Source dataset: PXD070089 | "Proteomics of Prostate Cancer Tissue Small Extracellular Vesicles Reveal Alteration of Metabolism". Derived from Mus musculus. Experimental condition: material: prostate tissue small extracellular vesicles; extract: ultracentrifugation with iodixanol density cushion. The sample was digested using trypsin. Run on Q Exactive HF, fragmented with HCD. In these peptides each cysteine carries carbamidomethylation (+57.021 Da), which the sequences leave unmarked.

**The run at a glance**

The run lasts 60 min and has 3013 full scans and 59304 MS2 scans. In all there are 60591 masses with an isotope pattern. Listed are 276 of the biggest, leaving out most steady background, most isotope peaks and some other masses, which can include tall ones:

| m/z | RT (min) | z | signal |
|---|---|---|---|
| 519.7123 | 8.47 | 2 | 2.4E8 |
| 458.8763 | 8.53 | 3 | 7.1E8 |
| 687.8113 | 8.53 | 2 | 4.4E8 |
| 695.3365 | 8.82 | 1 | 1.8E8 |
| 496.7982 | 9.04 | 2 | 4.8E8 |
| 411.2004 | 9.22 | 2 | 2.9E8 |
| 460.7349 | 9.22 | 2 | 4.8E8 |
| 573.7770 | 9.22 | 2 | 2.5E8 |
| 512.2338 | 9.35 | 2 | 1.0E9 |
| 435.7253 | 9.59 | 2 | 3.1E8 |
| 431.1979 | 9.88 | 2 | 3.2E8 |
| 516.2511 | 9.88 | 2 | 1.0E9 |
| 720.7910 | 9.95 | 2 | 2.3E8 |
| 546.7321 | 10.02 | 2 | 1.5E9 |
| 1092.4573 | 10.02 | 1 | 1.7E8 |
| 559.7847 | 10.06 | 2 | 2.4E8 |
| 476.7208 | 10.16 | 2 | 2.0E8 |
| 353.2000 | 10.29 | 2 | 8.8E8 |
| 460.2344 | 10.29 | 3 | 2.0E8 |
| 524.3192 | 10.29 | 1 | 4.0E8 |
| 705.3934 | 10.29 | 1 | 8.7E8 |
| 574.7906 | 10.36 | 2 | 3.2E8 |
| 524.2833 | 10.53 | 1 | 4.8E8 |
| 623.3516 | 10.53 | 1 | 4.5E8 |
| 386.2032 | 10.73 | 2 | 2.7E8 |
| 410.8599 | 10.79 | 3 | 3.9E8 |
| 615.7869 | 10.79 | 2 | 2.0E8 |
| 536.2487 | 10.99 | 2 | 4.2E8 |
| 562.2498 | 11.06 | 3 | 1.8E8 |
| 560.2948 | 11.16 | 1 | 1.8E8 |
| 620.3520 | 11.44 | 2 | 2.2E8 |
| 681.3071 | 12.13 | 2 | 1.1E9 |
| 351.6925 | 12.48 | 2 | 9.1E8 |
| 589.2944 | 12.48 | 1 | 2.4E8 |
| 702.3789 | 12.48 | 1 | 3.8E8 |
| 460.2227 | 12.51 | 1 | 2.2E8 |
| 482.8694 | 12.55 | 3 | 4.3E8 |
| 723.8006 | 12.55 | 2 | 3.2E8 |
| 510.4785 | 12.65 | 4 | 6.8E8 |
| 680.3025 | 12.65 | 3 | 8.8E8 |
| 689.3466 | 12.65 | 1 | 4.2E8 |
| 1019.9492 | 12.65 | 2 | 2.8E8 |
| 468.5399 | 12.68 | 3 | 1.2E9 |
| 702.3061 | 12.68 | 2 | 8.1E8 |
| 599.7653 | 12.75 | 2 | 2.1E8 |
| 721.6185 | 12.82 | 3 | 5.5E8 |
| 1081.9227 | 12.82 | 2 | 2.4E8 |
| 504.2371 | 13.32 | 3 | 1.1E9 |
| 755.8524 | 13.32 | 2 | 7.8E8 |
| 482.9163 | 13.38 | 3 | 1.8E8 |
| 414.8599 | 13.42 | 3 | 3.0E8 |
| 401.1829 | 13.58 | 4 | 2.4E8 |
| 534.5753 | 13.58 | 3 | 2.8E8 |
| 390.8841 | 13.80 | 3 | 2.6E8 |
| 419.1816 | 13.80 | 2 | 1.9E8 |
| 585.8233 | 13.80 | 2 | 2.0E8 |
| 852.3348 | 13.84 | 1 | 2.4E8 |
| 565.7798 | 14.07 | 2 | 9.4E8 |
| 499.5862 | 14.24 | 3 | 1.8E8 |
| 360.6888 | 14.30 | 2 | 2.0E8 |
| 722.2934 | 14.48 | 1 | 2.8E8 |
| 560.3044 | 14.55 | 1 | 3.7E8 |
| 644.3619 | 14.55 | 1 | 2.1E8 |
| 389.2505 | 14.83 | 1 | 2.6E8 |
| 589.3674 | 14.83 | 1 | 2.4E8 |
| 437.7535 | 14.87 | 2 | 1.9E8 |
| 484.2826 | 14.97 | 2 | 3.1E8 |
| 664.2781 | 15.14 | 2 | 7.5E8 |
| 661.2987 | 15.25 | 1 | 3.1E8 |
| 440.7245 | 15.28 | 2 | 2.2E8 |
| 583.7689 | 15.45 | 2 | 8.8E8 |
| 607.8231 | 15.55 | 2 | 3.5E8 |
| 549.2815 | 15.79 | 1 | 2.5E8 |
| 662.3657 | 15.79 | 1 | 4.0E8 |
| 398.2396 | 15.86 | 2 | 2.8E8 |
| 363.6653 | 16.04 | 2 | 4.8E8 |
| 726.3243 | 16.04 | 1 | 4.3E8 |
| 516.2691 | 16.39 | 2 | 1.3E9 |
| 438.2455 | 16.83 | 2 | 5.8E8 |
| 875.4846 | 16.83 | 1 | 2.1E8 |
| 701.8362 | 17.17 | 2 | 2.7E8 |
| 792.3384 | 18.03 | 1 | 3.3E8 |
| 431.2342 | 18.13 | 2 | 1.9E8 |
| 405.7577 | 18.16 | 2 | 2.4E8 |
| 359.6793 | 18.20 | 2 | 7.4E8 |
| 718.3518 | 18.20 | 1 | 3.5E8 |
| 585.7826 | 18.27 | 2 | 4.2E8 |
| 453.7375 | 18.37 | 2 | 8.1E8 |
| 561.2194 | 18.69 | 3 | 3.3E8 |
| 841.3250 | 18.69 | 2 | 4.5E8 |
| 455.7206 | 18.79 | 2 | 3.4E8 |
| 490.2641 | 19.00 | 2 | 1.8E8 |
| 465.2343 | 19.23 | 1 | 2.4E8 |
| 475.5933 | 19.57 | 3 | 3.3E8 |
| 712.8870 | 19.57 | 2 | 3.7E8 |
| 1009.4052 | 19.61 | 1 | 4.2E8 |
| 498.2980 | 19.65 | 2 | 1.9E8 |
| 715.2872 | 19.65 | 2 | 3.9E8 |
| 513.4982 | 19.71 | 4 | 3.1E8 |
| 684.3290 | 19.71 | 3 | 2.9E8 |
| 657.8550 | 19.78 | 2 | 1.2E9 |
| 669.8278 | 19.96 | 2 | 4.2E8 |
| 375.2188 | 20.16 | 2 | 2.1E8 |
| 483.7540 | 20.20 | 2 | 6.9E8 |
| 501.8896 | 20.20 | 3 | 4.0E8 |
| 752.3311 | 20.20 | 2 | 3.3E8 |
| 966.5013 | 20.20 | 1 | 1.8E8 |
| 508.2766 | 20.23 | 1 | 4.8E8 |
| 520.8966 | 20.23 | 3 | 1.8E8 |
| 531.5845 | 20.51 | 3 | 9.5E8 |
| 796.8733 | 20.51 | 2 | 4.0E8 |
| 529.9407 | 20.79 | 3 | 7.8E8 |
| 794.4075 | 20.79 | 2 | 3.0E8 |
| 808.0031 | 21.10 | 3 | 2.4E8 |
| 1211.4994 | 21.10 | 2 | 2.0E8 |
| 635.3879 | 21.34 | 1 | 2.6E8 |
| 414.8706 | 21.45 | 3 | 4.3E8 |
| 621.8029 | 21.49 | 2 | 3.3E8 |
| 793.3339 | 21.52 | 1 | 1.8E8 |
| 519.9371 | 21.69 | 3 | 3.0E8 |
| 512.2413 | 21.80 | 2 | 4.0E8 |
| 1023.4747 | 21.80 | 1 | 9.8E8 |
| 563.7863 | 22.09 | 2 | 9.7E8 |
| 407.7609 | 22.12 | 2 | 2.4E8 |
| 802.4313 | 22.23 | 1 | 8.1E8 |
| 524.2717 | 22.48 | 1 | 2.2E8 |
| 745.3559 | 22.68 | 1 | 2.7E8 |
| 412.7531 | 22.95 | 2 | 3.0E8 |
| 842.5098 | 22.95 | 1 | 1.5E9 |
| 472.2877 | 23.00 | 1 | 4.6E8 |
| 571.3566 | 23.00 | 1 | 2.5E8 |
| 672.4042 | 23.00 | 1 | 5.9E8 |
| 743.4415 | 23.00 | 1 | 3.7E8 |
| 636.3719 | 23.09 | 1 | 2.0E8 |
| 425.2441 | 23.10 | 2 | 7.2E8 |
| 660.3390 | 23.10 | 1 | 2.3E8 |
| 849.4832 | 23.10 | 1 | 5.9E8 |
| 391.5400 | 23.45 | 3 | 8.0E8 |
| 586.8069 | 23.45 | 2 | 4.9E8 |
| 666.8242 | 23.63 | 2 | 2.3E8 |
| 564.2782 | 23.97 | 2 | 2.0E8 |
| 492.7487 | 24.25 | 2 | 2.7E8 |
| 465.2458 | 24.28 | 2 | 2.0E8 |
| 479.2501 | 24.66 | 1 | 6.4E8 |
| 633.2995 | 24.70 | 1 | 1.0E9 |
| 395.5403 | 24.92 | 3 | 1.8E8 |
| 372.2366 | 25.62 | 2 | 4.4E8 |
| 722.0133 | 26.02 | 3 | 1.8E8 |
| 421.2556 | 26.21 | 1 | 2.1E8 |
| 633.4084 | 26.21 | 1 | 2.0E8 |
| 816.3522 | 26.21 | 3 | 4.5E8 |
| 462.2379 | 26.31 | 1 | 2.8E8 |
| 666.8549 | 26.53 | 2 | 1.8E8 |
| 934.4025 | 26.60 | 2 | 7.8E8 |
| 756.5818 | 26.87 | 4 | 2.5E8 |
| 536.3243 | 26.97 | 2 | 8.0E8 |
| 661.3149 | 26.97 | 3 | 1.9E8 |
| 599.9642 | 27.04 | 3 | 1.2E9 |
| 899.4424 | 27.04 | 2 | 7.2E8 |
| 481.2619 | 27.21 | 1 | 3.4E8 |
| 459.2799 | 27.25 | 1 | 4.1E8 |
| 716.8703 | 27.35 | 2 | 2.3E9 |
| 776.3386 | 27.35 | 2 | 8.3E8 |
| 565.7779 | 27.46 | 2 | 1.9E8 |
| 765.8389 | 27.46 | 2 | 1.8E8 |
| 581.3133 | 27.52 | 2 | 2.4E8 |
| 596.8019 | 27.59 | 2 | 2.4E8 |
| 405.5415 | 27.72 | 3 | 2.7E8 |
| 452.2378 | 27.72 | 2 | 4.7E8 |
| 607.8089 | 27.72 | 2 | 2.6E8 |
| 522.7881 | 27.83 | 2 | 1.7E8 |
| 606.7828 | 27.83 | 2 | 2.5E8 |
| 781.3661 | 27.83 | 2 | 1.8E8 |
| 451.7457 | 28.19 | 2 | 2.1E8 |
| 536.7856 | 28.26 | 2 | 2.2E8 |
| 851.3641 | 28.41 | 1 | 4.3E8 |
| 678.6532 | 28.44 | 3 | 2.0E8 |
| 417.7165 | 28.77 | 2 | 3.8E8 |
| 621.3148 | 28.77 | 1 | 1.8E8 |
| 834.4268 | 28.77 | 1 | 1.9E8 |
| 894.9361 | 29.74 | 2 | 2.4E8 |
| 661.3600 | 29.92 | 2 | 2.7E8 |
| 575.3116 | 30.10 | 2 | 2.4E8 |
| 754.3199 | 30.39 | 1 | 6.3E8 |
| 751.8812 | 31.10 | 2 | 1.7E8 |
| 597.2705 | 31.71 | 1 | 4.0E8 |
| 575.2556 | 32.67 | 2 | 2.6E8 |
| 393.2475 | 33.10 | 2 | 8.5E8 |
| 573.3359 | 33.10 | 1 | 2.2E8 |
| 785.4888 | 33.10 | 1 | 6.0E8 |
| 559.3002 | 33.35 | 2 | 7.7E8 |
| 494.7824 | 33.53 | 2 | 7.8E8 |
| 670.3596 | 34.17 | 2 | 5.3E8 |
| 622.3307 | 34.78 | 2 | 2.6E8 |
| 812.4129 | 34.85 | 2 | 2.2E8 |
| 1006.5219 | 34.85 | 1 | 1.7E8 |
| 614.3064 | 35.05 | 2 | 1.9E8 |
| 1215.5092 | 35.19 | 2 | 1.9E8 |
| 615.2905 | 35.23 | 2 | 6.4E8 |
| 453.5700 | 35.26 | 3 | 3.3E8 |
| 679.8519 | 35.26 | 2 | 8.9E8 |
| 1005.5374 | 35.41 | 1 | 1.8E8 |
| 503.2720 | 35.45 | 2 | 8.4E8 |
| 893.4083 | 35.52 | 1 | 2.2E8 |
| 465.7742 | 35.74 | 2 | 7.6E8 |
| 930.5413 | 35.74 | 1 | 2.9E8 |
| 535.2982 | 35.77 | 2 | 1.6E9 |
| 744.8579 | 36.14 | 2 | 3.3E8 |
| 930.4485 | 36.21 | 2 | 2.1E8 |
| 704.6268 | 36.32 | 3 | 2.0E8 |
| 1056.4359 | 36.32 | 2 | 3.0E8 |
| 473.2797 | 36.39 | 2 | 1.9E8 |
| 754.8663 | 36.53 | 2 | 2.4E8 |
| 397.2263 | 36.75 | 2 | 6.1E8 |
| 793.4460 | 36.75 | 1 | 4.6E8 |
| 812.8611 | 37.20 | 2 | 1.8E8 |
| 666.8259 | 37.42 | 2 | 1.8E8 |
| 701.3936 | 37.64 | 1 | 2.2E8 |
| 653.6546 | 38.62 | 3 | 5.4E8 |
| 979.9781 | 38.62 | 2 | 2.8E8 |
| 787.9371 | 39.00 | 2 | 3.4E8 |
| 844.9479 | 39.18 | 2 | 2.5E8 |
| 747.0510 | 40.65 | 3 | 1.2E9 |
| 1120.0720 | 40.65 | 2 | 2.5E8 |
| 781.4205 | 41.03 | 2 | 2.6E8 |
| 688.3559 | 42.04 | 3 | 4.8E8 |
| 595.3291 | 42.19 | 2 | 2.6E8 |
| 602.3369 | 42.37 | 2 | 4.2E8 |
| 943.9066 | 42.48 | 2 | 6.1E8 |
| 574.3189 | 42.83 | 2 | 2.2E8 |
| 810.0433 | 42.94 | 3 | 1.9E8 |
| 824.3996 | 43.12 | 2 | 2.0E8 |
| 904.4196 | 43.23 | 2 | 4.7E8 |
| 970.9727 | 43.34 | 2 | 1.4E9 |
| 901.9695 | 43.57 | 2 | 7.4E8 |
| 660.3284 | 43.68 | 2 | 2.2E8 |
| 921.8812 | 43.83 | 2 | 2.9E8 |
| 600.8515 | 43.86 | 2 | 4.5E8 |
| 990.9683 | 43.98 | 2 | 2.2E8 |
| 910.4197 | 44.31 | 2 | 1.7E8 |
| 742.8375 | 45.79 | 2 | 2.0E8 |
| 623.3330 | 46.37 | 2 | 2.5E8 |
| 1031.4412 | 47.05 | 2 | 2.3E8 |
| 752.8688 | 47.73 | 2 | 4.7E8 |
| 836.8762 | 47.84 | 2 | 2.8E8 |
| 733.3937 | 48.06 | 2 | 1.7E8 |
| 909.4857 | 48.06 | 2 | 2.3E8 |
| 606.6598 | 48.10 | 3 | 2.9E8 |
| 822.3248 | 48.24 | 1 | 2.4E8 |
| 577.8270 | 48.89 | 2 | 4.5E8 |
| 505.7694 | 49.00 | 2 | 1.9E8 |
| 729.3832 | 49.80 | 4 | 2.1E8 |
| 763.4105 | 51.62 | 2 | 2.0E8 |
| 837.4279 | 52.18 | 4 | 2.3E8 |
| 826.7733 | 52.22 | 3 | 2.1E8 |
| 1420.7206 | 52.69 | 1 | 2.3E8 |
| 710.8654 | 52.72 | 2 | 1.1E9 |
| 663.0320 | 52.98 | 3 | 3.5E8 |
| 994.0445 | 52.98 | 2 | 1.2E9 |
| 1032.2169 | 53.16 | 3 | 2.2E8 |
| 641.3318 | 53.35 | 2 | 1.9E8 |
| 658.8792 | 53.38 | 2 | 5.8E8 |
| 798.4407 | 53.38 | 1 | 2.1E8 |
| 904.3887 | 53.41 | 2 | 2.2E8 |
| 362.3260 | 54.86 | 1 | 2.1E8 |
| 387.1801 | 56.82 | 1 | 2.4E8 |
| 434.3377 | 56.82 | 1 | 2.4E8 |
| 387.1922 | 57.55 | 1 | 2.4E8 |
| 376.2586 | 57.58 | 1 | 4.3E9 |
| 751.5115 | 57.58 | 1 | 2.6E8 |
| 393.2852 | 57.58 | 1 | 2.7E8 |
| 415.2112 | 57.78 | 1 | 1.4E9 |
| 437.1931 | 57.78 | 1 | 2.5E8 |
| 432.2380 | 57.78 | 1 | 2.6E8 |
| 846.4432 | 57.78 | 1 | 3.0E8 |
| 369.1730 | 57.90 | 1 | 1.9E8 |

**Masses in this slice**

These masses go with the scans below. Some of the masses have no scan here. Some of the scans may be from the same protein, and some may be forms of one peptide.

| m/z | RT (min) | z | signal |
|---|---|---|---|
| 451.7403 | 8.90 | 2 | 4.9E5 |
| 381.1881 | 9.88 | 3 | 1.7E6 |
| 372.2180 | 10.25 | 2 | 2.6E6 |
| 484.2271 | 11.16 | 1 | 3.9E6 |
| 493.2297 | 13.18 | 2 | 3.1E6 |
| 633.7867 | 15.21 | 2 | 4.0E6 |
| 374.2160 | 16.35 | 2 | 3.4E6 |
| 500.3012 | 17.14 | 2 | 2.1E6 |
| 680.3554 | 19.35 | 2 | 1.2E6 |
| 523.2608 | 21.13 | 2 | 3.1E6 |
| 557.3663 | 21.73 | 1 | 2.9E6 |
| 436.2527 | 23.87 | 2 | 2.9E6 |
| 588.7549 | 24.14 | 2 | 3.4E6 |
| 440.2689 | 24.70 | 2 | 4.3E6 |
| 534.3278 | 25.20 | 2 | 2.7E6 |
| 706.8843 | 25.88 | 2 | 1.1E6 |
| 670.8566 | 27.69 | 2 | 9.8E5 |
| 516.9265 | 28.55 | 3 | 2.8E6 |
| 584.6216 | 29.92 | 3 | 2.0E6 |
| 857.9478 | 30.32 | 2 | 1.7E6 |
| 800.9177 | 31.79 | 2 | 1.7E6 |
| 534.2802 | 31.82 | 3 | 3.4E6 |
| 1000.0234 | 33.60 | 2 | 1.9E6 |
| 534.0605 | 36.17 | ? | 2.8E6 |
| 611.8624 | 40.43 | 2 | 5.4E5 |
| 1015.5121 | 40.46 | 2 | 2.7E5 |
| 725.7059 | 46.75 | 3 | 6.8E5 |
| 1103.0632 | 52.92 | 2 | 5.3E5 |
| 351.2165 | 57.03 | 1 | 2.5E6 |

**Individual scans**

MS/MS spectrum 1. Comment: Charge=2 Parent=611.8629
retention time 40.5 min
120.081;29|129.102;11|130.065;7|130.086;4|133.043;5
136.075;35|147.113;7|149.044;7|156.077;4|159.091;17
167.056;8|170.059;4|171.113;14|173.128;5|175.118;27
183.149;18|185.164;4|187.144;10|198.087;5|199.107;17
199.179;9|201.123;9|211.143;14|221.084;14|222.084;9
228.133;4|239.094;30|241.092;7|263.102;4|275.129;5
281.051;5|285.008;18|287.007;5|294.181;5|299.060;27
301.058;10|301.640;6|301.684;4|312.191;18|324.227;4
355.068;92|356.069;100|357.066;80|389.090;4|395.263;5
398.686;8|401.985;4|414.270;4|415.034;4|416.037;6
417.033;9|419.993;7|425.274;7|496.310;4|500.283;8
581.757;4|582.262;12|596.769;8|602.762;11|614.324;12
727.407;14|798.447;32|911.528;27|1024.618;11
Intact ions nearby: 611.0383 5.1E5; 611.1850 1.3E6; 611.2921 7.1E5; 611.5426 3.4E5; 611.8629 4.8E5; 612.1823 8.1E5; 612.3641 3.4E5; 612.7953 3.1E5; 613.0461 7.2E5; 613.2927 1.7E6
Likeliest peptide: TPILAINPIDR, almost certain, 99%
Source protein: Titin (Ttn, A2ASS6)
Fragment assignments: {"171.113": "a(2)", "175.118": "y(1)", "199.107": "b(2)", "294.181": "b(3)-18", "312.191": "b(3)", "324.227": "internal-PIL", "395.263": "internal-PILA", "425.274": "b(4)", "496.310": "b(5)", "500.283": "y(4)", "614.324": "y(5)", "727.407": "y(6)", "798.447": "y(7)", "911.528": "y(8)", "1024.618": "y(9)"}

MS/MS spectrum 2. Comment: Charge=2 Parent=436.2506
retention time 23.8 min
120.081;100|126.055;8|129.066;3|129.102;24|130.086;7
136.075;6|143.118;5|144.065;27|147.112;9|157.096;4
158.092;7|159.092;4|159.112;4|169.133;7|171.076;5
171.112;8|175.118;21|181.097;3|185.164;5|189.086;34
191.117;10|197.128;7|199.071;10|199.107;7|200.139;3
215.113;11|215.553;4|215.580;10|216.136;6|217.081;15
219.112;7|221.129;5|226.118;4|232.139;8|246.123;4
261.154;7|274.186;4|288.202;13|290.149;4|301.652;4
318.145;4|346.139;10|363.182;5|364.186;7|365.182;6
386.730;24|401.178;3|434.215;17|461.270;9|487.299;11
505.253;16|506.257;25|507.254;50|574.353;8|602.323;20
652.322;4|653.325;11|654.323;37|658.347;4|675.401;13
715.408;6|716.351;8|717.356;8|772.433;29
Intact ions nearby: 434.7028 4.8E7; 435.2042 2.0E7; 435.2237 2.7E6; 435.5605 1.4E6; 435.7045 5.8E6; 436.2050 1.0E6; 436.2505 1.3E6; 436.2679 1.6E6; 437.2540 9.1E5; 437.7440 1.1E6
Likeliest peptide: VGIDNVVR, highly likely, 90%
Source protein: Titin (Ttn, A2ASS6)
Fragment assignments: {"129.102": "a(2)", "157.096": "b(2)", "158.092": "y(1)-17", "175.118": "y(1)", "274.186": "y(2)", "487.299": "y(4)", "602.323": "y(5)", "715.408": "y(6)", "772.433": "y(7)"}

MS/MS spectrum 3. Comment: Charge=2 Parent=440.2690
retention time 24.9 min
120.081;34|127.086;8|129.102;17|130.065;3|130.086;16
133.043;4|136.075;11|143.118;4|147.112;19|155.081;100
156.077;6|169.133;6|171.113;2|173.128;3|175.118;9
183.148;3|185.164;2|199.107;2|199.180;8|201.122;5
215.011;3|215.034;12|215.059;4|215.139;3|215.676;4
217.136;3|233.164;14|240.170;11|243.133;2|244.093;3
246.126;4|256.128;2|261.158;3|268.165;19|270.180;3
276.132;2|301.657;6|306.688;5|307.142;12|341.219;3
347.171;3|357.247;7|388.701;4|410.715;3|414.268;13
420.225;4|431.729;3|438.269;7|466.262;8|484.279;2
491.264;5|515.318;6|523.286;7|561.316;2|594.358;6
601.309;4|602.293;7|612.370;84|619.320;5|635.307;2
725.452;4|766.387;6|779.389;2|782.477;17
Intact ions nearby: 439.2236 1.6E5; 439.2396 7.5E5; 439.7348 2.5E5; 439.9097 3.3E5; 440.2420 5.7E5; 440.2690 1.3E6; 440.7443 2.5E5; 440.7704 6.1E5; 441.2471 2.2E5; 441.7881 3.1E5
Likeliest peptide: PGIPTGPIK, almost certain, 99%
Source protein: Titin (Ttn, A2ASS6)
Fragment assignments: {"127.086": "a(2)", "129.102": "y(1)-18", "130.086": "y(1)-17", "143.118": "internal-GI-28", "147.112": "y(1)", "155.081": "b(2)", "171.113": "internal-GI", "199.107": "internal-PT", "240.170": "a(3)", "256.128": "internal-PTG", "268.165": "b(3)", "306.688": "y(6)^2", "357.247": "y(3)", "414.268": "y(4)", "438.269": "a(5)", "466.262": "b(5)", "515.318": "y(5)", "523.286": "b(6)", "594.358": "y(6)-18", "612.370": "y(6)", "725.452": "y(7)", "782.477": "y(8)"}

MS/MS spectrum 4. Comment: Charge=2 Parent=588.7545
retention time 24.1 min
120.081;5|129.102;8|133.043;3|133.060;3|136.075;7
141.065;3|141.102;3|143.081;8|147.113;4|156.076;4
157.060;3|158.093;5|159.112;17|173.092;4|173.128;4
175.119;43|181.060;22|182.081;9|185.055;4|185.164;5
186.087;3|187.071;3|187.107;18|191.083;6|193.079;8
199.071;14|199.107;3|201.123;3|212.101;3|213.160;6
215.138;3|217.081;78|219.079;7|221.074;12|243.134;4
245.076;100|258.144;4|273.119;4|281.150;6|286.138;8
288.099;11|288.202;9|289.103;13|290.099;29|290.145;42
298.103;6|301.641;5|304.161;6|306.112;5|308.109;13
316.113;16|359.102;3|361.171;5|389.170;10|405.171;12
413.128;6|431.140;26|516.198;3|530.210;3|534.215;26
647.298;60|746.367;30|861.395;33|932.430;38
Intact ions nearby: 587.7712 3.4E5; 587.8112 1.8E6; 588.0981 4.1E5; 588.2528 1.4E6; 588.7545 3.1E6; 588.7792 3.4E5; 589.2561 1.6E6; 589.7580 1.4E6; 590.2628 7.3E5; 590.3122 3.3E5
Likeliest peptide: DEADVLEDDR, almost certain, 99%
Source protein: Titin (Ttn, A2ASS6)
Fragment assignments: {"158.093": "y(1)-17", "175.119": "y(1)", "185.164": "internal-VL-28", "187.071": "internal-AD", "213.160": "internal-VL", "215.138": "internal-LE-28", "217.081": "a(2)", "243.134": "internal-LE", "245.076": "b(2)", "273.119": "y(2)-17", "286.138": "internal-ADV", "290.145": "y(2)", "298.103": "b(3)-18", "316.113": "b(3)", "405.171": "y(3)", "413.128": "b(4)-18", "431.140": "b(4)", "516.198": "y(4)-18", "530.210": "b(5)", "534.215": "y(4)", "647.298": "y(5)", "746.367": "y(6)", "861.395": "y(7)", "932.430": "y(8)"}

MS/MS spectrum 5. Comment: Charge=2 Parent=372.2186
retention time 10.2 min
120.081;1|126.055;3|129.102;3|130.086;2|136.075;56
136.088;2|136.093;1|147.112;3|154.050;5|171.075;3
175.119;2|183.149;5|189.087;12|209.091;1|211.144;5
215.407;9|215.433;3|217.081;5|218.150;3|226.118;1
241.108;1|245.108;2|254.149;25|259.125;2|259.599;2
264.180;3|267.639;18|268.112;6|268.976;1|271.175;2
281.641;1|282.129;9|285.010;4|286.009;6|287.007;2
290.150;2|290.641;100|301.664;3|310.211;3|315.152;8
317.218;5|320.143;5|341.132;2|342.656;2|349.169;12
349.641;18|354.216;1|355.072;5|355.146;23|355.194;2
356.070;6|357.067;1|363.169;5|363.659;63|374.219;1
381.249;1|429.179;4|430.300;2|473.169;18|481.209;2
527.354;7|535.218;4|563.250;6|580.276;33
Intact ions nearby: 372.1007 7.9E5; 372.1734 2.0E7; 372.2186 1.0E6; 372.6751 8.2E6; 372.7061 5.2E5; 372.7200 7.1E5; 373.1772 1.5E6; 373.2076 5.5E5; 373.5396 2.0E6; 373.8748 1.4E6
Likeliest peptide: SEPIVAK, highly likely, 90%
Source protein: Titin (Ttn, A2ASS6)
Fragment assignments: {"129.102": "y(1)-18", "130.086": "y(1)-17", "147.112": "y(1)", "189.087": "a(2)", "217.081": "b(2)", "218.150": "y(2)", "264.180": "y(5)^2", "317.218": "y(3)", "430.300": "y(4)", "527.354": "y(5)"}

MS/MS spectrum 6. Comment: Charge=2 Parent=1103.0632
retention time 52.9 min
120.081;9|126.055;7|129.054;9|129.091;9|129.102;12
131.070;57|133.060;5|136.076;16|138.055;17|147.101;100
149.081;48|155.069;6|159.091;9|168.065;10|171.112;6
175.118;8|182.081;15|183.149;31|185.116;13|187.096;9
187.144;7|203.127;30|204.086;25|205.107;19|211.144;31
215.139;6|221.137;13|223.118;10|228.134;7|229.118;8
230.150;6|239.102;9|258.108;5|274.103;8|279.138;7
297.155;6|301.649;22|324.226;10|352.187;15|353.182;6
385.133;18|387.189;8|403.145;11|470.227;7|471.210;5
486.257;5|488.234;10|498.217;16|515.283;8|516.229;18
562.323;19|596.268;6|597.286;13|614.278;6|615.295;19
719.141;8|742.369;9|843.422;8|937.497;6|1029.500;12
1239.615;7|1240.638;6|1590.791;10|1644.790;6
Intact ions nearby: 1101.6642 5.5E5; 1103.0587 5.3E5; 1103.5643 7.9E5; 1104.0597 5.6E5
Likeliest peptide: ESADLVWTKPLSDGGSPILGY, highly likely, 90%
Source protein: Titin (Ttn, A2ASS6)
Fragment assignments: {"136.076": "imm. Y", "159.091": "imm. W", "182.081": "y(1)", "239.102": "y(2)", "274.103": "internal-SAD", "324.226": "internal-PIL", "352.187": "y(3)", "385.133": "b(4)-18", "387.189": "internal-SADL", "403.145": "b(4)", "470.227": "internal-PLSDG", "488.234": "a(5)", "498.217": "b(5)-18", "516.229": "b(5)", "562.323": "y(5)", "597.286": "b(6)-18", "615.295": "b(6)", "1240.638": "b(11)", "1590.791": "y(15)"}

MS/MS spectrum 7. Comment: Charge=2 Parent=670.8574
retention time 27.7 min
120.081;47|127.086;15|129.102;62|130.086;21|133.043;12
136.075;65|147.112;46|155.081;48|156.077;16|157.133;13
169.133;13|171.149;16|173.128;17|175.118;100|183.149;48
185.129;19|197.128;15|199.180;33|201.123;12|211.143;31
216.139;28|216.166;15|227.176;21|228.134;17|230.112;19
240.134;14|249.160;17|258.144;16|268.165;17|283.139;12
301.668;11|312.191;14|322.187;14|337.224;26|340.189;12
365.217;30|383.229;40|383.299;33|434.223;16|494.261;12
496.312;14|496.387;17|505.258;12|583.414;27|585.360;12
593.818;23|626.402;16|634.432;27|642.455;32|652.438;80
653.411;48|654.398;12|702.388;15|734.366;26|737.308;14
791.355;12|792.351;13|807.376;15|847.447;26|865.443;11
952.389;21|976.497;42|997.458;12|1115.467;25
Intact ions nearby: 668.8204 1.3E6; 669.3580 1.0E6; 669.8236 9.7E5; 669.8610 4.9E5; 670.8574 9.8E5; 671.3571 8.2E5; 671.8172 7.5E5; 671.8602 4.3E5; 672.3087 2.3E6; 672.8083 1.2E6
Likeliest peptide: PGPIEISNVSAEK, almost certain, 99%
Source protein: Titin (Ttn, A2ASS6)
Fragment assignments: {"127.086": "a(2)", "129.102": "y(1)-18", "130.086": "y(1)-17", "147.112": "y(1)", "155.081": "b(2)", "258.144": "y(2)-18", "268.165": "internal-GPI", "337.224": "a(4)", "365.217": "b(4)", "434.223": "y(4)", "494.261": "b(5)", "593.818": "y(11)^2", "734.366": "y(7)", "847.447": "y(8)", "976.497": "y(9)"}

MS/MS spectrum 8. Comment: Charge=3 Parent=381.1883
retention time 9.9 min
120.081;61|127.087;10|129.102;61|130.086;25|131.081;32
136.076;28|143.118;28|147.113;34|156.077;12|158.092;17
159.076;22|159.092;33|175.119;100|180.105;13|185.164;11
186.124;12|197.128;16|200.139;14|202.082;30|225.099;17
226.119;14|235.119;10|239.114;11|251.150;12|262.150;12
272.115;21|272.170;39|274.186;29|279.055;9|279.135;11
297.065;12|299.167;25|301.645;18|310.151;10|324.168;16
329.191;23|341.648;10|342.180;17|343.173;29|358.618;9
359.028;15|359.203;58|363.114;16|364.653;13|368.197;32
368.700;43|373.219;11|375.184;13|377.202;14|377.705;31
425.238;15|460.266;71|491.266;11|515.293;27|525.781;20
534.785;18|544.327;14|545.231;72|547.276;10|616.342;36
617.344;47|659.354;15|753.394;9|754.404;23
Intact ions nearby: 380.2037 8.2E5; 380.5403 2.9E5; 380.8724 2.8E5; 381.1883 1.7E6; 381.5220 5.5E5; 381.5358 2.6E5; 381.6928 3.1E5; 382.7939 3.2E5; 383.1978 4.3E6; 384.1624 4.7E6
Likeliest peptide: RADSDHWVR, almost certain, 99%
Source protein: Titin (Ttn, A2ASS6)
Fragment assignments: {"158.092": "y(1)-17", "159.092": "imm. W", "175.119": "y(1)", "274.186": "y(2)", "299.167": "y(4)^2", "341.648": "b(6)^2", "343.173": "b(3)", "375.184": "prec-18^3", "460.266": "y(3)", "545.231": "b(5)"}
Likely co-fragmented peptide: ASNLHTGVPSR/3 at m/z 380.20, with b(2) 159.076, y(2) 262.150, y(3) 359.203, y(5) 515.293, y(6) 616.342, y(7) 753.394

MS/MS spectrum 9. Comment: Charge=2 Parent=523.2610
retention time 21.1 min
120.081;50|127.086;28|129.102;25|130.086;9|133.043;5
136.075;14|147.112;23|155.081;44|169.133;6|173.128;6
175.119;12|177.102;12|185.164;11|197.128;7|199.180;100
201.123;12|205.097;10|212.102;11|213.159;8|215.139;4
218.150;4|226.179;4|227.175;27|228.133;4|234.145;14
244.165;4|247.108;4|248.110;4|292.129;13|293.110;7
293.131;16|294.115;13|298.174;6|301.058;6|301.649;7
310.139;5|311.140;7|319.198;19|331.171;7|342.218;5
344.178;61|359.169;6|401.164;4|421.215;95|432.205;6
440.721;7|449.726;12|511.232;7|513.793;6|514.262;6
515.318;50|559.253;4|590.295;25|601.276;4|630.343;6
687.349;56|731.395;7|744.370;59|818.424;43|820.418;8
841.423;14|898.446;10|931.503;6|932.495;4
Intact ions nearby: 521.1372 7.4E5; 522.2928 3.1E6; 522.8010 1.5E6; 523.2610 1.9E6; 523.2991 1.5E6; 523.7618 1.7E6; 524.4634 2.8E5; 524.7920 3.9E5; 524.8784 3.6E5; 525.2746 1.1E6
Likeliest peptide: FGPGPPCVSK, almost certain, 99%
Source protein: Titin (Ttn, A2ASS6)
Fragment assignments: {"120.081": "imm. F", "127.086": "internal-GP-28", "129.102": "y(1)-18", "130.086": "y(1)-17", "133.043": "imm. C(cam)", "147.112": "y(1)", "155.081": "internal-GP", "177.102": "a(2)", "205.097": "b(2)", "212.102": "internal-GPG", "234.145": "y(2)", "344.178": "y(6)^2", "359.169": "b(4)", "421.215": "y(8)^2", "440.721": "y(9)-18^2", "449.726": "y(9)^2", "590.295": "y(5)", "687.349": "y(6)", "744.370": "y(7)", "841.423": "y(8)", "898.446": "y(9)"}

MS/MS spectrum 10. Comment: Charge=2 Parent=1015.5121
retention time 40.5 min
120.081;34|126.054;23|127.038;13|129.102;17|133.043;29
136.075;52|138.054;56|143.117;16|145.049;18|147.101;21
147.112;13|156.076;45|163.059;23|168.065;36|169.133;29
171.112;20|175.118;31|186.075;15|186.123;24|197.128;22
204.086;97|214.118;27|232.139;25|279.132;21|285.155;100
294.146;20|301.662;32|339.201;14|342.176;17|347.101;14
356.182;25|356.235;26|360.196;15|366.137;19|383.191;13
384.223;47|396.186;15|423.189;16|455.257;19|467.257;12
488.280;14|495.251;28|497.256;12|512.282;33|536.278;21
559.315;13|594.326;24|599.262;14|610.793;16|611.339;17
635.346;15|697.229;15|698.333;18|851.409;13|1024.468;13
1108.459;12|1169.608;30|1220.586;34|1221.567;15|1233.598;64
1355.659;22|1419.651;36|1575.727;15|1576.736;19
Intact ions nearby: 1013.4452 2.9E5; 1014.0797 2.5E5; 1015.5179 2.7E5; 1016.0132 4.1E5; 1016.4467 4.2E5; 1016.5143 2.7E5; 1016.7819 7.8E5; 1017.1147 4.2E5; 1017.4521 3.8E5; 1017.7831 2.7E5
Likeliest peptide: AVNVAGVGEPGEVTDVIEM(+15.99)K, almost certain, 99%
Source protein: Titin (Ttn, A2ASS6)
Fragment assignments: {"129.102": "y(1)-18", "143.117": "a(2)", "147.112": "y(1)", "171.112": "b(2)", "214.118": "internal-GVG", "285.155": "b(3)", "294.146": "y(2)", "342.176": "internal-NVAG", "383.191": "internal-VGEP", "384.223": "b(4)", "423.189": "y(3)", "455.257": "b(5)", "495.251": "b(6)-17", "512.282": "b(6)", "536.278": "y(4)", "594.326": "b(7)-17", "599.262": "internal-PGEVTD", "611.339": "b(7)", "635.346": "y(5)", "851.409": "y(7)", "1233.598": "y(11)", "1355.659": "y(13)-64", "1419.651": "y(13)", "1575.727": "y(15)", "1576.736": "y(15) isotope"}

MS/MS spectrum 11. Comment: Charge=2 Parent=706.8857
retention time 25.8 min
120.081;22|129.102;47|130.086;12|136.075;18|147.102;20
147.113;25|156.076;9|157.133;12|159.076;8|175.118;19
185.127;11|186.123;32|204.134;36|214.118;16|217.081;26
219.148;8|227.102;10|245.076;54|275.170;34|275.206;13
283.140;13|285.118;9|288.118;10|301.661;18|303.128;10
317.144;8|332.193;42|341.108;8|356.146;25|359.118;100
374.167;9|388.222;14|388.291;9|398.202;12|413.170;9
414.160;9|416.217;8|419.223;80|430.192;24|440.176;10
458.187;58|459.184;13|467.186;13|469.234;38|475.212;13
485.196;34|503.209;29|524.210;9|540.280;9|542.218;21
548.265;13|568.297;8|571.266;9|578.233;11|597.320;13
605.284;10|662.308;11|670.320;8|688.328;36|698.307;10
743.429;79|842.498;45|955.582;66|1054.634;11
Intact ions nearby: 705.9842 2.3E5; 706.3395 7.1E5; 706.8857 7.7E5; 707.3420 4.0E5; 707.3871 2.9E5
Likeliest peptide: DENVIVPEEIKK, almost certain, 99%
Source protein: Titin (Ttn, A2ASS6)
Fragment assignments: {"129.102": "y(1)-18", "130.086": "y(1)-17", "147.113": "y(1)", "217.081": "a(2)", "245.076": "b(2)", "275.206": "y(2)", "341.108": "b(3)-18", "356.146": "internal-PEE", "359.118": "b(3)", "388.291": "y(3)", "430.192": "a(4)", "440.176": "b(4)-18", "458.187": "b(4)", "571.266": "b(5)", "597.320": "internal-PEEIK", "743.429": "y(6)", "842.498": "y(7)", "955.582": "y(8)", "1054.634": "y(9)"}

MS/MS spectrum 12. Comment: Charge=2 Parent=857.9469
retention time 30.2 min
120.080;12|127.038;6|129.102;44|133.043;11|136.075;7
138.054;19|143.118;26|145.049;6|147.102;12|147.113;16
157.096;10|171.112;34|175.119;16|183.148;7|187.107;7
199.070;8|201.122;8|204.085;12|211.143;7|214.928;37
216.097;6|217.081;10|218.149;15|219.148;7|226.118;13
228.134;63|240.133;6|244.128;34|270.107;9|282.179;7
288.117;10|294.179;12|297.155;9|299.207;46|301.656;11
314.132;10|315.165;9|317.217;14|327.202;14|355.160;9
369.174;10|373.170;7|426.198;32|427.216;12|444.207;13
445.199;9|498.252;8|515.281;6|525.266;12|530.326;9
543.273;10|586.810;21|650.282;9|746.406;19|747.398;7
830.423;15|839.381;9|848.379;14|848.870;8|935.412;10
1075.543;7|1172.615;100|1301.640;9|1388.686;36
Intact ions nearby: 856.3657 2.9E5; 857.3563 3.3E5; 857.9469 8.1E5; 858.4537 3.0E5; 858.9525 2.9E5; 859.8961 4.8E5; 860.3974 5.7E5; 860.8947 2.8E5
Likeliest peptide: AVGVSEPSEISENVVAK, almost certain, 99%
Source protein: Titin (Ttn, A2ASS6)
Fragment assignments: {"129.102": "y(1)-18", "143.118": "a(2)", "147.113": "y(1)", "157.096": "internal-VG", "171.112": "b(2)", "187.107": "internal-VS", "199.070": "internal-SE-18", "201.122": "y(2)-17", "217.081": "internal-SE", "218.149": "y(2)", "226.118": "internal-GVS-18", "228.134": "b(3)", "244.128": "internal-GVS", "299.207": "y(3)-18", "314.132": "internal-SEP", "317.217": "y(3)", "327.202": "b(4)", "373.170": "internal-GVSE", "427.216": "internal-PSEI", "444.207": "internal-ISEN", "515.281": "a(6)", "525.266": "b(6)-18", "530.326": "y(5)", "543.273": "b(6)", "586.810": "y(11)^2", "746.406": "y(7)", "1172.615": "y(11)", "1388.686": "y(13)"}

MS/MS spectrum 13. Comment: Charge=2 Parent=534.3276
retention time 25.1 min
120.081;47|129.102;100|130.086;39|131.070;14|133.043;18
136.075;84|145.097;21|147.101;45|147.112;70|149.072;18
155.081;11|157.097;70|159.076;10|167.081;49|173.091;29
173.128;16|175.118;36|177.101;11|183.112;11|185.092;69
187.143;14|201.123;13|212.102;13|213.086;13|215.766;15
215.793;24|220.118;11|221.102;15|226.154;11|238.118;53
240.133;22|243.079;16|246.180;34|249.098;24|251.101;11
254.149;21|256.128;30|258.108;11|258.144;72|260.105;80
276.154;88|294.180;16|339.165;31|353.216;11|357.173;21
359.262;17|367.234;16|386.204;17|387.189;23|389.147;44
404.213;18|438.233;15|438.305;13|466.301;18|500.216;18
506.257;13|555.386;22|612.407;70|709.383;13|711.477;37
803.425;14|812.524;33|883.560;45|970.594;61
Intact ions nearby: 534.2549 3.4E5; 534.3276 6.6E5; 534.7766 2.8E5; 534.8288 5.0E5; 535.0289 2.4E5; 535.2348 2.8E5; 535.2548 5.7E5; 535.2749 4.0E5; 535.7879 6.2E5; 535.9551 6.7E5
Likeliest peptide: PSATVGPVIVK, almost certain, 99%
Source protein: Titin (Ttn, A2ASS6)
Fragment assignments: {"129.102": "y(1)-18", "130.086": "y(1)-17", "145.097": "internal-AT-28", "147.112": "y(1)", "155.081": "internal-GP", "157.097": "a(2)", "159.076": "internal-SA", "167.081": "b(2)-18", "173.091": "internal-AT", "173.128": "internal-TV-28", "183.112": "internal-TV-18", "185.092": "b(2)", "201.123": "internal-TV", "238.118": "b(3)-18", "240.133": "internal-TVG-18", "246.180": "y(2)", "254.149": "internal-VGP", "256.128": "b(3)", "258.144": "internal-TVG", "339.165": "b(4)-18", "353.216": "internal-VGPV", "357.173": "b(4)", "359.262": "y(3)", "367.234": "internal-GPVI", "438.233": "b(5)-18", "555.386": "y(5)", "612.407": "y(6)", "709.383": "b(8)", "711.477": "y(7)", "812.524": "y(8)", "883.560": "y(9)", "970.594": "y(10)"}

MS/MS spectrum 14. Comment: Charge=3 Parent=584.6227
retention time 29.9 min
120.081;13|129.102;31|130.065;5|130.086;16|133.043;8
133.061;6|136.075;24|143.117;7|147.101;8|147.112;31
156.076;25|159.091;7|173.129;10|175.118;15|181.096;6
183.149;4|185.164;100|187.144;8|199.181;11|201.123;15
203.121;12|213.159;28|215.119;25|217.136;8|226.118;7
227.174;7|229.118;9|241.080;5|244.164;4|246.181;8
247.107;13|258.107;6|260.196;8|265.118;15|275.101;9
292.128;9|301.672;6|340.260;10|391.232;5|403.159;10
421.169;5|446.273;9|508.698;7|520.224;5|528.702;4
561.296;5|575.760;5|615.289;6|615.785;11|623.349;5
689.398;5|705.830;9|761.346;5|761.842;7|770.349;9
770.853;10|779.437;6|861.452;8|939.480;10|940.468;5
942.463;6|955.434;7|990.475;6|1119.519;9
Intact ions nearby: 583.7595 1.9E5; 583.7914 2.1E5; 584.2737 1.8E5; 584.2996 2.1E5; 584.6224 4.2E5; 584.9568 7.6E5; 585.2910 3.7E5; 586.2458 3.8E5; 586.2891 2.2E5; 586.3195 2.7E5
Likeliest peptide: LVEYQEEGDKDWIK, almost certain, 99%
Source protein: Titin (Ttn, A2ASS6)
Fragment assignments: {"129.102": "y(1)-18", "130.086": "y(1)-17", "136.075": "imm. Y", "147.112": "y(1)", "159.091": "imm. W", "185.164": "a(2)", "201.123": "internal-VE-28", "213.159": "b(2)", "229.118": "internal-VE", "258.107": "internal-QE", "260.196": "y(2)", "292.128": "internal-YQ", "403.159": "internal-EYQ-18", "421.169": "internal-EYQ", "446.273": "y(3)", "561.296": "y(4)", "615.289": "y(10)-18^2", "615.785": "y(10)-17^2", "689.398": "y(5)", "705.830": "y(11)^2", "761.346": "y(12)-18^2", "761.842": "y(12)-17^2", "770.349": "y(12)^2", "770.853": "y(12)^2 isotope", "861.452": "y(7)", "990.475": "y(8)", "1119.519": "y(9)"}

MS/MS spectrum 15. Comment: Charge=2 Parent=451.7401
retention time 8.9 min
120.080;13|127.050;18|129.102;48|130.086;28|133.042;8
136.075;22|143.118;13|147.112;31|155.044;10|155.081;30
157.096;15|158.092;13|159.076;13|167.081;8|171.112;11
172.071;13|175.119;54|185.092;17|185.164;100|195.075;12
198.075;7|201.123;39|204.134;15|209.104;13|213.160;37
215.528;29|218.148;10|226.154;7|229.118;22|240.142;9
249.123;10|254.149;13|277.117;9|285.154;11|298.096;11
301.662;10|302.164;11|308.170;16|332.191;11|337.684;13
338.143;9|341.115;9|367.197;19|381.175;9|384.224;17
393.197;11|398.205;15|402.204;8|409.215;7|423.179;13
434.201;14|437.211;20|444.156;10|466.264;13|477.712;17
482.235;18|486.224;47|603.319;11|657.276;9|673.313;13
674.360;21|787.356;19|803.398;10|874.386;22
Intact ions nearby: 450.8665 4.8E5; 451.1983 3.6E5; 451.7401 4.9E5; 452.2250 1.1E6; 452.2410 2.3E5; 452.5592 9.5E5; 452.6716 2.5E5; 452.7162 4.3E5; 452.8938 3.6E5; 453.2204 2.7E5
Likeliest peptide: VEAHVYGK, almost certain, 99%
Source protein: Titin (Ttn, A2ASS6)
Fragment assignments: {"129.102": "y(1)-18", "130.086": "y(1)-17", "136.075": "imm. Y", "147.112": "y(1)", "201.123": "a(2)", "204.134": "y(2)", "229.118": "b(2)", "302.164": "y(5)^2", "308.170": "internal-AHV", "337.684": "y(6)^2", "338.143": "internal-EAH", "367.197": "y(3)", "393.197": "y(7)-18^2", "402.204": "y(7)^2", "409.215": "a(4)", "437.211": "b(4)", "466.264": "y(4)", "603.319": "y(5)", "674.360": "y(6)", "803.398": "y(7)"}

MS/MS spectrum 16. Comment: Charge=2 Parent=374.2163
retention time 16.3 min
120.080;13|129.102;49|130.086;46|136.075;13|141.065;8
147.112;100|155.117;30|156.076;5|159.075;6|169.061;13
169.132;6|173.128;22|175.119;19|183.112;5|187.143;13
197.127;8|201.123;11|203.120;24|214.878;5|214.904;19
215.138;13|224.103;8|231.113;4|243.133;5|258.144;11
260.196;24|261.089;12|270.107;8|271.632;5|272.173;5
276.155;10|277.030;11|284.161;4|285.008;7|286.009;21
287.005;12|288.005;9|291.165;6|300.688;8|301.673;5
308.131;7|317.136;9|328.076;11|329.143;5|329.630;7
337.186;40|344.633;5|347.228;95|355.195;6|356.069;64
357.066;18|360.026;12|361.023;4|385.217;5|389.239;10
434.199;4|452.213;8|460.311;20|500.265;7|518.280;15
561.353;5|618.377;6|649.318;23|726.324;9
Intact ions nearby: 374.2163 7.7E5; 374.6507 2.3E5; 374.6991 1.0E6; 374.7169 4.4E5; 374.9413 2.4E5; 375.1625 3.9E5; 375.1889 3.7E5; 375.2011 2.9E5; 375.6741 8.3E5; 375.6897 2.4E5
Likeliest peptide: EGTLSIK, almost certain, 99%
Source protein: Titin (Ttn, A2ASS6)
Fragment assignments: {"129.102": "y(1)-18", "130.086": "y(1)-17", "147.112": "y(1)", "159.075": "a(2)", "169.061": "b(2)-18", "260.196": "y(2)", "270.107": "b(3)-18", "300.688": "y(6)-18^2", "347.228": "y(3)", "460.311": "y(4)", "561.353": "y(5)", "618.377": "y(6)"}

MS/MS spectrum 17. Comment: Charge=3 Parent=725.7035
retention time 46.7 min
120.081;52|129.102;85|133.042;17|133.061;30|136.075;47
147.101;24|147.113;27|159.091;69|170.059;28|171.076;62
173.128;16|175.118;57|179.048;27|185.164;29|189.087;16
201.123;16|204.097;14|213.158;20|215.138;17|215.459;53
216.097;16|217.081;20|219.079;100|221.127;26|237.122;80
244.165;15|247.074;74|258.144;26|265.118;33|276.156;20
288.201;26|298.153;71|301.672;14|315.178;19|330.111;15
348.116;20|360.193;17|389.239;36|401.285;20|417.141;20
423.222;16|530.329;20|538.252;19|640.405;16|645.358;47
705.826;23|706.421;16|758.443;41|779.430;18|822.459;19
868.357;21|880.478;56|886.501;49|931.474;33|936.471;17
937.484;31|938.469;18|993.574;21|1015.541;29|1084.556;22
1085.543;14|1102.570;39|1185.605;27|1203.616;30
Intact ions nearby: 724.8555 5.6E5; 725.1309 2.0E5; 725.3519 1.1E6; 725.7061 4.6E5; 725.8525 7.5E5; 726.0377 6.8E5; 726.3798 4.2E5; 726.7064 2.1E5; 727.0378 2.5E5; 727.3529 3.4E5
Likeliest peptide: WKPPLDDGGSEITNYIIEK, highly likely, 90%
Source protein: Titin (Ttn, A2ASS6)
Fragment assignments: {"129.102": "y(1)-18", "136.075": "imm. Y", "147.113": "y(1)", "159.091": "imm. W", "258.144": "y(2)-18", "276.156": "y(2)", "298.153": "b(2)-17", "389.239": "y(3)", "423.222": "internal-PPLD", "538.252": "internal-PPLDD", "779.430": "y(6)", "880.478": "y(7)"}

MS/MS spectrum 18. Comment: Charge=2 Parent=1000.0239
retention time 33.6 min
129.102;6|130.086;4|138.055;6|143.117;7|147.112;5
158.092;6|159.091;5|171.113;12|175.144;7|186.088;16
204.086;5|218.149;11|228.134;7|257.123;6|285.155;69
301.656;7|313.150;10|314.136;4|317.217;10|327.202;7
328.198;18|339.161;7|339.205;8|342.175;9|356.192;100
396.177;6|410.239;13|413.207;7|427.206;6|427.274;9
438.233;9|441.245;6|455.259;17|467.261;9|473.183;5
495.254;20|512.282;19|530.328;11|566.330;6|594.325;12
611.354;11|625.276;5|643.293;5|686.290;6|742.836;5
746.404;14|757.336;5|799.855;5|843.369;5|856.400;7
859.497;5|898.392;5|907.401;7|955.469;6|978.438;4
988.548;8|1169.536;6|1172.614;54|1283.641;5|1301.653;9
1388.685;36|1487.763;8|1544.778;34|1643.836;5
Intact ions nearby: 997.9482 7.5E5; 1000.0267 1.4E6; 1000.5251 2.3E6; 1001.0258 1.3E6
Against scan 12, this peptide measures about 284.15 Da heavier. The peaks in common include that scan's b(2), y(1), y(2), y(3), y(5), y(7), y(11) and y(13). Moved by the same mass: scan 12's b(3) to 512.282 (b(6) here), b(4) to 611.354 (b(7) here).
Likeliest peptide: AVNAVGVSEPSEISENVVAK, almost certain, 99%
Source protein: Titin (Ttn, A2ASS6)
Fragment assignments: {"129.102": "y(1)-18", "130.086": "y(1)-17", "143.117": "a(2)", "147.112": "y(1)", "158.092": "internal-NA-28", "171.113": "b(2)", "186.088": "internal-NA", "218.149": "y(2)", "228.134": "internal-AVG", "285.155": "b(3)", "314.136": "internal-SEP", "317.217": "y(3)", "327.202": "internal-AVGV", "328.198": "a(4)", "339.161": "b(4)-17", "342.175": "internal-NAVG", "356.192": "b(4)", "438.233": "b(5)-17", "455.259": "b(5)", "495.254": "b(6)-17", "512.282": "b(6)", "530.328": "y(5)", "594.325": "b(7)-17", "611.354": "b(7)", "643.293": "internal-PSEISE", "746.404": "y(7)", "859.497": "y(8)", "1172.614": "y(11)", "1283.641": "y(12)-18", "1301.653": "y(12)", "1388.685": "y(13)", "1487.763": "y(14)", "1544.778": "y(15)", "1643.836": "y(16)"}

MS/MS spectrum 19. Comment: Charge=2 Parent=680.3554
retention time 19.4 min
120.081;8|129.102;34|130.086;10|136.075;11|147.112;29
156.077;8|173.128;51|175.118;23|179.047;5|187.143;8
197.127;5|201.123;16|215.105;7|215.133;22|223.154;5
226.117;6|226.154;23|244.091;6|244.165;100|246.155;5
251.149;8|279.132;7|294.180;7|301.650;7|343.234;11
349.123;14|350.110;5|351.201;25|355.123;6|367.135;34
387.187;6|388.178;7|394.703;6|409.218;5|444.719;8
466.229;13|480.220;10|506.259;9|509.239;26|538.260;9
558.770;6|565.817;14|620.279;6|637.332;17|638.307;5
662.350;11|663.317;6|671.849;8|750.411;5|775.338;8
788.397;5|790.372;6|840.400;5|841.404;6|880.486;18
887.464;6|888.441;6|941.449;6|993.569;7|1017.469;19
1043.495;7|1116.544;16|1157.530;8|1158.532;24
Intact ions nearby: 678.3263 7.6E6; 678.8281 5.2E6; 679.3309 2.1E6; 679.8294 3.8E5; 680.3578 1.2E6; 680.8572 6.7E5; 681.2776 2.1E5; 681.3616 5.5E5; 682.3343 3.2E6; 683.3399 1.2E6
Likeliest peptide: NDHISAHLEVPK, almost certain, 99%
Source protein: Titin (Ttn, A2ASS6)
Fragment assignments: {"129.102": "y(1)-18", "130.086": "y(1)-17", "147.112": "y(1)", "173.128": "internal-IS-28", "197.127": "internal-VP", "201.123": "internal-IS", "223.154": "internal-HI-28", "226.154": "y(2)-18", "244.165": "y(2)", "251.149": "internal-HI", "343.234": "y(3)", "349.123": "b(3)-18", "350.110": "b(3)-17", "367.135": "b(3)", "388.178": "b(7)^2", "409.218": "internal-HISA", "444.719": "b(8)^2", "480.220": "b(4)", "509.239": "b(9)^2", "558.770": "b(10)^2", "565.817": "y(10)^2", "620.279": "b(6)-18", "671.849": "prec-17^2", "775.338": "b(7)", "880.486": "y(8)", "888.441": "b(8)", "993.569": "y(9)", "1017.469": "b(9)", "1116.544": "b(10)"}

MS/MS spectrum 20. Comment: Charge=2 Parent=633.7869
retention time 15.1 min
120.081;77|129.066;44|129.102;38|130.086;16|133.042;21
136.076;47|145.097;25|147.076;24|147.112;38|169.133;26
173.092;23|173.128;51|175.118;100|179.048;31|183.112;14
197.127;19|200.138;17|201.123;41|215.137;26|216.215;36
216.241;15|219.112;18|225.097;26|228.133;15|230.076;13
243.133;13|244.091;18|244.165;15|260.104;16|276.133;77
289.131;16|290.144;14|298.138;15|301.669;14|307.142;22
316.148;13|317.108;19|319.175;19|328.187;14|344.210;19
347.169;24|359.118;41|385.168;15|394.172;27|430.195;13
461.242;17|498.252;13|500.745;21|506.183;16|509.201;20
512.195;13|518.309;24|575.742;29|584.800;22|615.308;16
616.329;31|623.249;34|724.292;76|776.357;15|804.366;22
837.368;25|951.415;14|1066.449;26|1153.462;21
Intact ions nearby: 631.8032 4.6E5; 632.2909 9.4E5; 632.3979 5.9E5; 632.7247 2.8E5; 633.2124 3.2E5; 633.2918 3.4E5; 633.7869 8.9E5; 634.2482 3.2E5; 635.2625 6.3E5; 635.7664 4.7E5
Likeliest peptide: LSDNLTNDSCK, almost certain, 99%
Source protein: Titin (Ttn, A2ASS6)
Fragment assignments: {"129.102": "y(1)-18", "130.086": "y(1)-17", "133.042": "imm. C(cam)", "147.112": "y(1)", "173.128": "a(2)", "183.112": "b(2)-18", "201.123": "b(2)", "289.131": "y(2)-18", "298.138": "b(3)-18", "307.142": "y(2)", "316.148": "b(3)", "317.108": "internal-SDN", "394.172": "y(3)", "430.195": "b(4)", "509.201": "y(4)", "623.249": "y(5)", "724.292": "y(6)", "837.368": "y(7)", "951.415": "y(8)", "1066.449": "y(9)", "1153.462": "y(10)"}

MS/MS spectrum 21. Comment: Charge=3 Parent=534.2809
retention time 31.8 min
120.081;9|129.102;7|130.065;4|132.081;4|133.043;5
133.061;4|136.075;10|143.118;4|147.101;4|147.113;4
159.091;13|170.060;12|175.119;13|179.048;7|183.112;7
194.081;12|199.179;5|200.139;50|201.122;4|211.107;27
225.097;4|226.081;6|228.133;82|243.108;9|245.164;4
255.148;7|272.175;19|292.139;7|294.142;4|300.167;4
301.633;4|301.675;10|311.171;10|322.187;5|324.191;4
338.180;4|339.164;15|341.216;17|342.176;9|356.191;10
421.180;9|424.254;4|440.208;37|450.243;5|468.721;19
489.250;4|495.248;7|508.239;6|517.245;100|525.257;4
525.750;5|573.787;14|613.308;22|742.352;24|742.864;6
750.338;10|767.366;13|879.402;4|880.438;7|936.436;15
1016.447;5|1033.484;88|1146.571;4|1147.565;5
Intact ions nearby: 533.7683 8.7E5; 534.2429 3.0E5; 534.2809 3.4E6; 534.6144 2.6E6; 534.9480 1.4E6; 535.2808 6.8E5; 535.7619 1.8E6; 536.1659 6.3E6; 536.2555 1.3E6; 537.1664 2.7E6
Likeliest peptide: VQNLLPGHEYQFR, almost certain, 99%
Source protein: Titin (Ttn, A2ASS6)
Fragment assignments: {"120.081": "imm. F", "136.075": "imm. Y", "175.119": "y(1)", "200.139": "a(2)", "211.107": "b(2)-17", "228.133": "b(2)", "243.108": "internal-QN", "292.139": "internal-PGH", "322.187": "y(2)", "341.216": "internal-NLL", "342.176": "b(3)", "356.191": "internal-QNL", "421.180": "internal-PGHE", "440.208": "y(6)^2", "450.243": "y(3)", "468.721": "y(7)^2", "508.239": "y(8)-18^2", "517.245": "y(8)^2", "573.787": "y(9)^2", "613.308": "y(4)", "742.352": "y(5)", "742.864": "y(12)-17^2", "879.402": "y(6)", "936.436": "y(7)", "1016.447": "y(8)-17", "1033.484": "y(8)", "1146.571": "y(9)", "1147.565": "y(9) isotope"}

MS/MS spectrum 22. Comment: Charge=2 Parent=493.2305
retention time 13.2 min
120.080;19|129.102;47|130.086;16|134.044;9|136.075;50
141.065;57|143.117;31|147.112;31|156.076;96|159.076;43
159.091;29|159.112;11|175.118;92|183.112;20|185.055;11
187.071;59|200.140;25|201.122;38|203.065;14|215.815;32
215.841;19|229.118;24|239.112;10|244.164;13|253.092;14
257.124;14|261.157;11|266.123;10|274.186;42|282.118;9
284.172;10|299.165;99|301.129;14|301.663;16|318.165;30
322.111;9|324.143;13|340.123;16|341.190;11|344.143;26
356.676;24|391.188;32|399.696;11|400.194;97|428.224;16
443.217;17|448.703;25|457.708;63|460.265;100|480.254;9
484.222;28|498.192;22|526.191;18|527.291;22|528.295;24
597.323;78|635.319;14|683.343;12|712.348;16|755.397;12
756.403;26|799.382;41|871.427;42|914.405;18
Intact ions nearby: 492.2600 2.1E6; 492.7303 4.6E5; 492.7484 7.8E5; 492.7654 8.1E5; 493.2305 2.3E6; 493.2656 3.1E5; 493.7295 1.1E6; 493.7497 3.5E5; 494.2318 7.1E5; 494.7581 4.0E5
Relative to scan 8, this peptide measures about 156.10 Da lighter. The peaks in common include scan 8's y(1), y(2), y(3) and y(4)^2. Moved by the same mass: that scan's b(3) to 187.071 (b(2) here).
Likeliest peptide: ADSDHWVR, almost certain, 99%
Source protein: Titin (Ttn, A2ASS6)
Fragment assignments: {"159.076": "a(2)", "159.091": "imm. W", "175.118": "y(1)", "185.055": "internal-DS-18", "187.071": "b(2)", "203.065": "internal-DS", "253.092": "internal-DH", "274.186": "y(2)", "299.165": "y(4)^2", "322.111": "internal-SDH-18", "324.143": "internal-HW", "340.123": "internal-SDH", "356.676": "y(5)^2", "391.188": "y(6)-18^2", "400.194": "y(6)^2", "448.703": "y(7)-18^2", "457.708": "y(7)^2", "460.265": "y(3)", "484.222": "prec-18^2", "498.192": "a(5)", "526.191": "b(5)", "597.323": "y(4)", "712.348": "y(5)", "799.382": "y(6)", "914.405": "y(7)"}

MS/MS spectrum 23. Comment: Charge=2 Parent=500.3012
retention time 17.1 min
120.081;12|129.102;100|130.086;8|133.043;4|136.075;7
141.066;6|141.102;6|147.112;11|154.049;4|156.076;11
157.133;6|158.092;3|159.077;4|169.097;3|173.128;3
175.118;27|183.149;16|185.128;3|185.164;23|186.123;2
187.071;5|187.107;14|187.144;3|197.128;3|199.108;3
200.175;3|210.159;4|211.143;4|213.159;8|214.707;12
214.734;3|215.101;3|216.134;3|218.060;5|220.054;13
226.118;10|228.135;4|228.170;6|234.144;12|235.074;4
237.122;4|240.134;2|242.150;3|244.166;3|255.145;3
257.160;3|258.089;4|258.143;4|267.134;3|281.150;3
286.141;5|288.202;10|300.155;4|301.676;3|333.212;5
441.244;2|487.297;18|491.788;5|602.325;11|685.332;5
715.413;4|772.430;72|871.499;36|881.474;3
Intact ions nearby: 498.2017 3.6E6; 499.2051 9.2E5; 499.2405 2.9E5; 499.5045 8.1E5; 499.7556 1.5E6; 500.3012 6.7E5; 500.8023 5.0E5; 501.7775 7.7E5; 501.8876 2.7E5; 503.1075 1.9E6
Compared with scan 2, the neutral mass is about 128.10 Da heavier. Shared peaks include scan 2's y(1), y(4), y(5), y(6) and y(7).
Likeliest peptide: KVGIDNVVR, almost certain, 99%
Source protein: Titin (Ttn, A2ASS6)
Fragment assignments: {"158.092": "y(1)-17", "175.118": "y(1)", "200.175": "a(2)", "210.159": "b(2)-18", "211.143": "b(2)-17", "228.170": "b(2)", "257.160": "y(2)-17", "286.141": "internal-GID", "487.297": "y(4)", "491.788": "prec-17^2", "602.325": "y(5)", "715.413": "y(6)", "772.430": "y(7)", "871.499": "y(8)"}

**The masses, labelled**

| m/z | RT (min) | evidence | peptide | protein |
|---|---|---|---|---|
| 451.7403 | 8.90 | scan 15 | VEAHVYGK | Ttn |
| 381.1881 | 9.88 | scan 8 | RADSDHWVR | Ttn |
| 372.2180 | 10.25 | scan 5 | SEPIVAK | Ttn |
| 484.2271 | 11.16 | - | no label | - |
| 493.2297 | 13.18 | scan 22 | ADSDHWVR | Ttn |
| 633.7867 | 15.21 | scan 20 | LSDNLTNDSCK | Ttn |
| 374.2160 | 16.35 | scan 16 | EGTLSIK | Ttn |
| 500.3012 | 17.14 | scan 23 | KVGIDNVVR | Ttn |
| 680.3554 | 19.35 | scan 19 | NDHISAHLEVPK | Ttn |
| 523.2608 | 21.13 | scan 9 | FGPGPPCVSK | Ttn |
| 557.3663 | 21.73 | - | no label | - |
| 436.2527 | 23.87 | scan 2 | VGIDNVVR | Ttn |
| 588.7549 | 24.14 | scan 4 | DEADVLEDDR | Ttn |
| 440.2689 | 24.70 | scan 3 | PGIPTGPIK | Ttn |
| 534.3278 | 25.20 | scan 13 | PSATVGPVIVK | Ttn |
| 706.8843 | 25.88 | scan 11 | DENVIVPEEIKK | Ttn |
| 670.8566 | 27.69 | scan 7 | PGPIEISNVSAEK | Ttn |
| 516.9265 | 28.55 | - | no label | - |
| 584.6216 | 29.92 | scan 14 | LVEYQEEGDKDWIK | Ttn |
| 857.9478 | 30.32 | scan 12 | AVGVSEPSEISENVVAK | Ttn |
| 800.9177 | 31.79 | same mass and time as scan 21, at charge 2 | VQNLLPGHEYQFR | Ttn |
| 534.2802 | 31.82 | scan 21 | VQNLLPGHEYQFR | Ttn |
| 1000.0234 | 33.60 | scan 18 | AVNAVGVSEPSEISENVVAK | Ttn |
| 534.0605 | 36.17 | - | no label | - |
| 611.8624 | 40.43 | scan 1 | TPILAINPIDR | Ttn |
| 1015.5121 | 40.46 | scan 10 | AVNVAGVGEPGEVTDVIEM(+15.99)K | Ttn |
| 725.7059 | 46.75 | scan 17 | WKPPLDDGGSEITNYIIEK | Ttn |
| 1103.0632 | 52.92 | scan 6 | ESADLVWTKPLSDGGSPILGY | Ttn |
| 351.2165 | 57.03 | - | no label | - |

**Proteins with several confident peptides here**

- Scans 1, 2, 3, 4, 5, 6, 7, 8, 9, 10, 11, 12, 13, 14, 15, 16, 17, 18, 19, 20, 21, 22 and 23: 23 peptides of Titin (Ttn, A2ASS6). These scans cover residues 16151-16170, 16226-16237, 16505-16516, 16672-16681, 17891-17901, 18286-18305, 18413-18423, 18644-18653, 18722-18740, 19234-19247, 19607-19627, 19879-19889, 20246-20258, 20431-20439, 20707-20714, 21418-21426, 21854-21860, 21865-21873, 21953-21959 and 22265-22277 of its 35213 residues.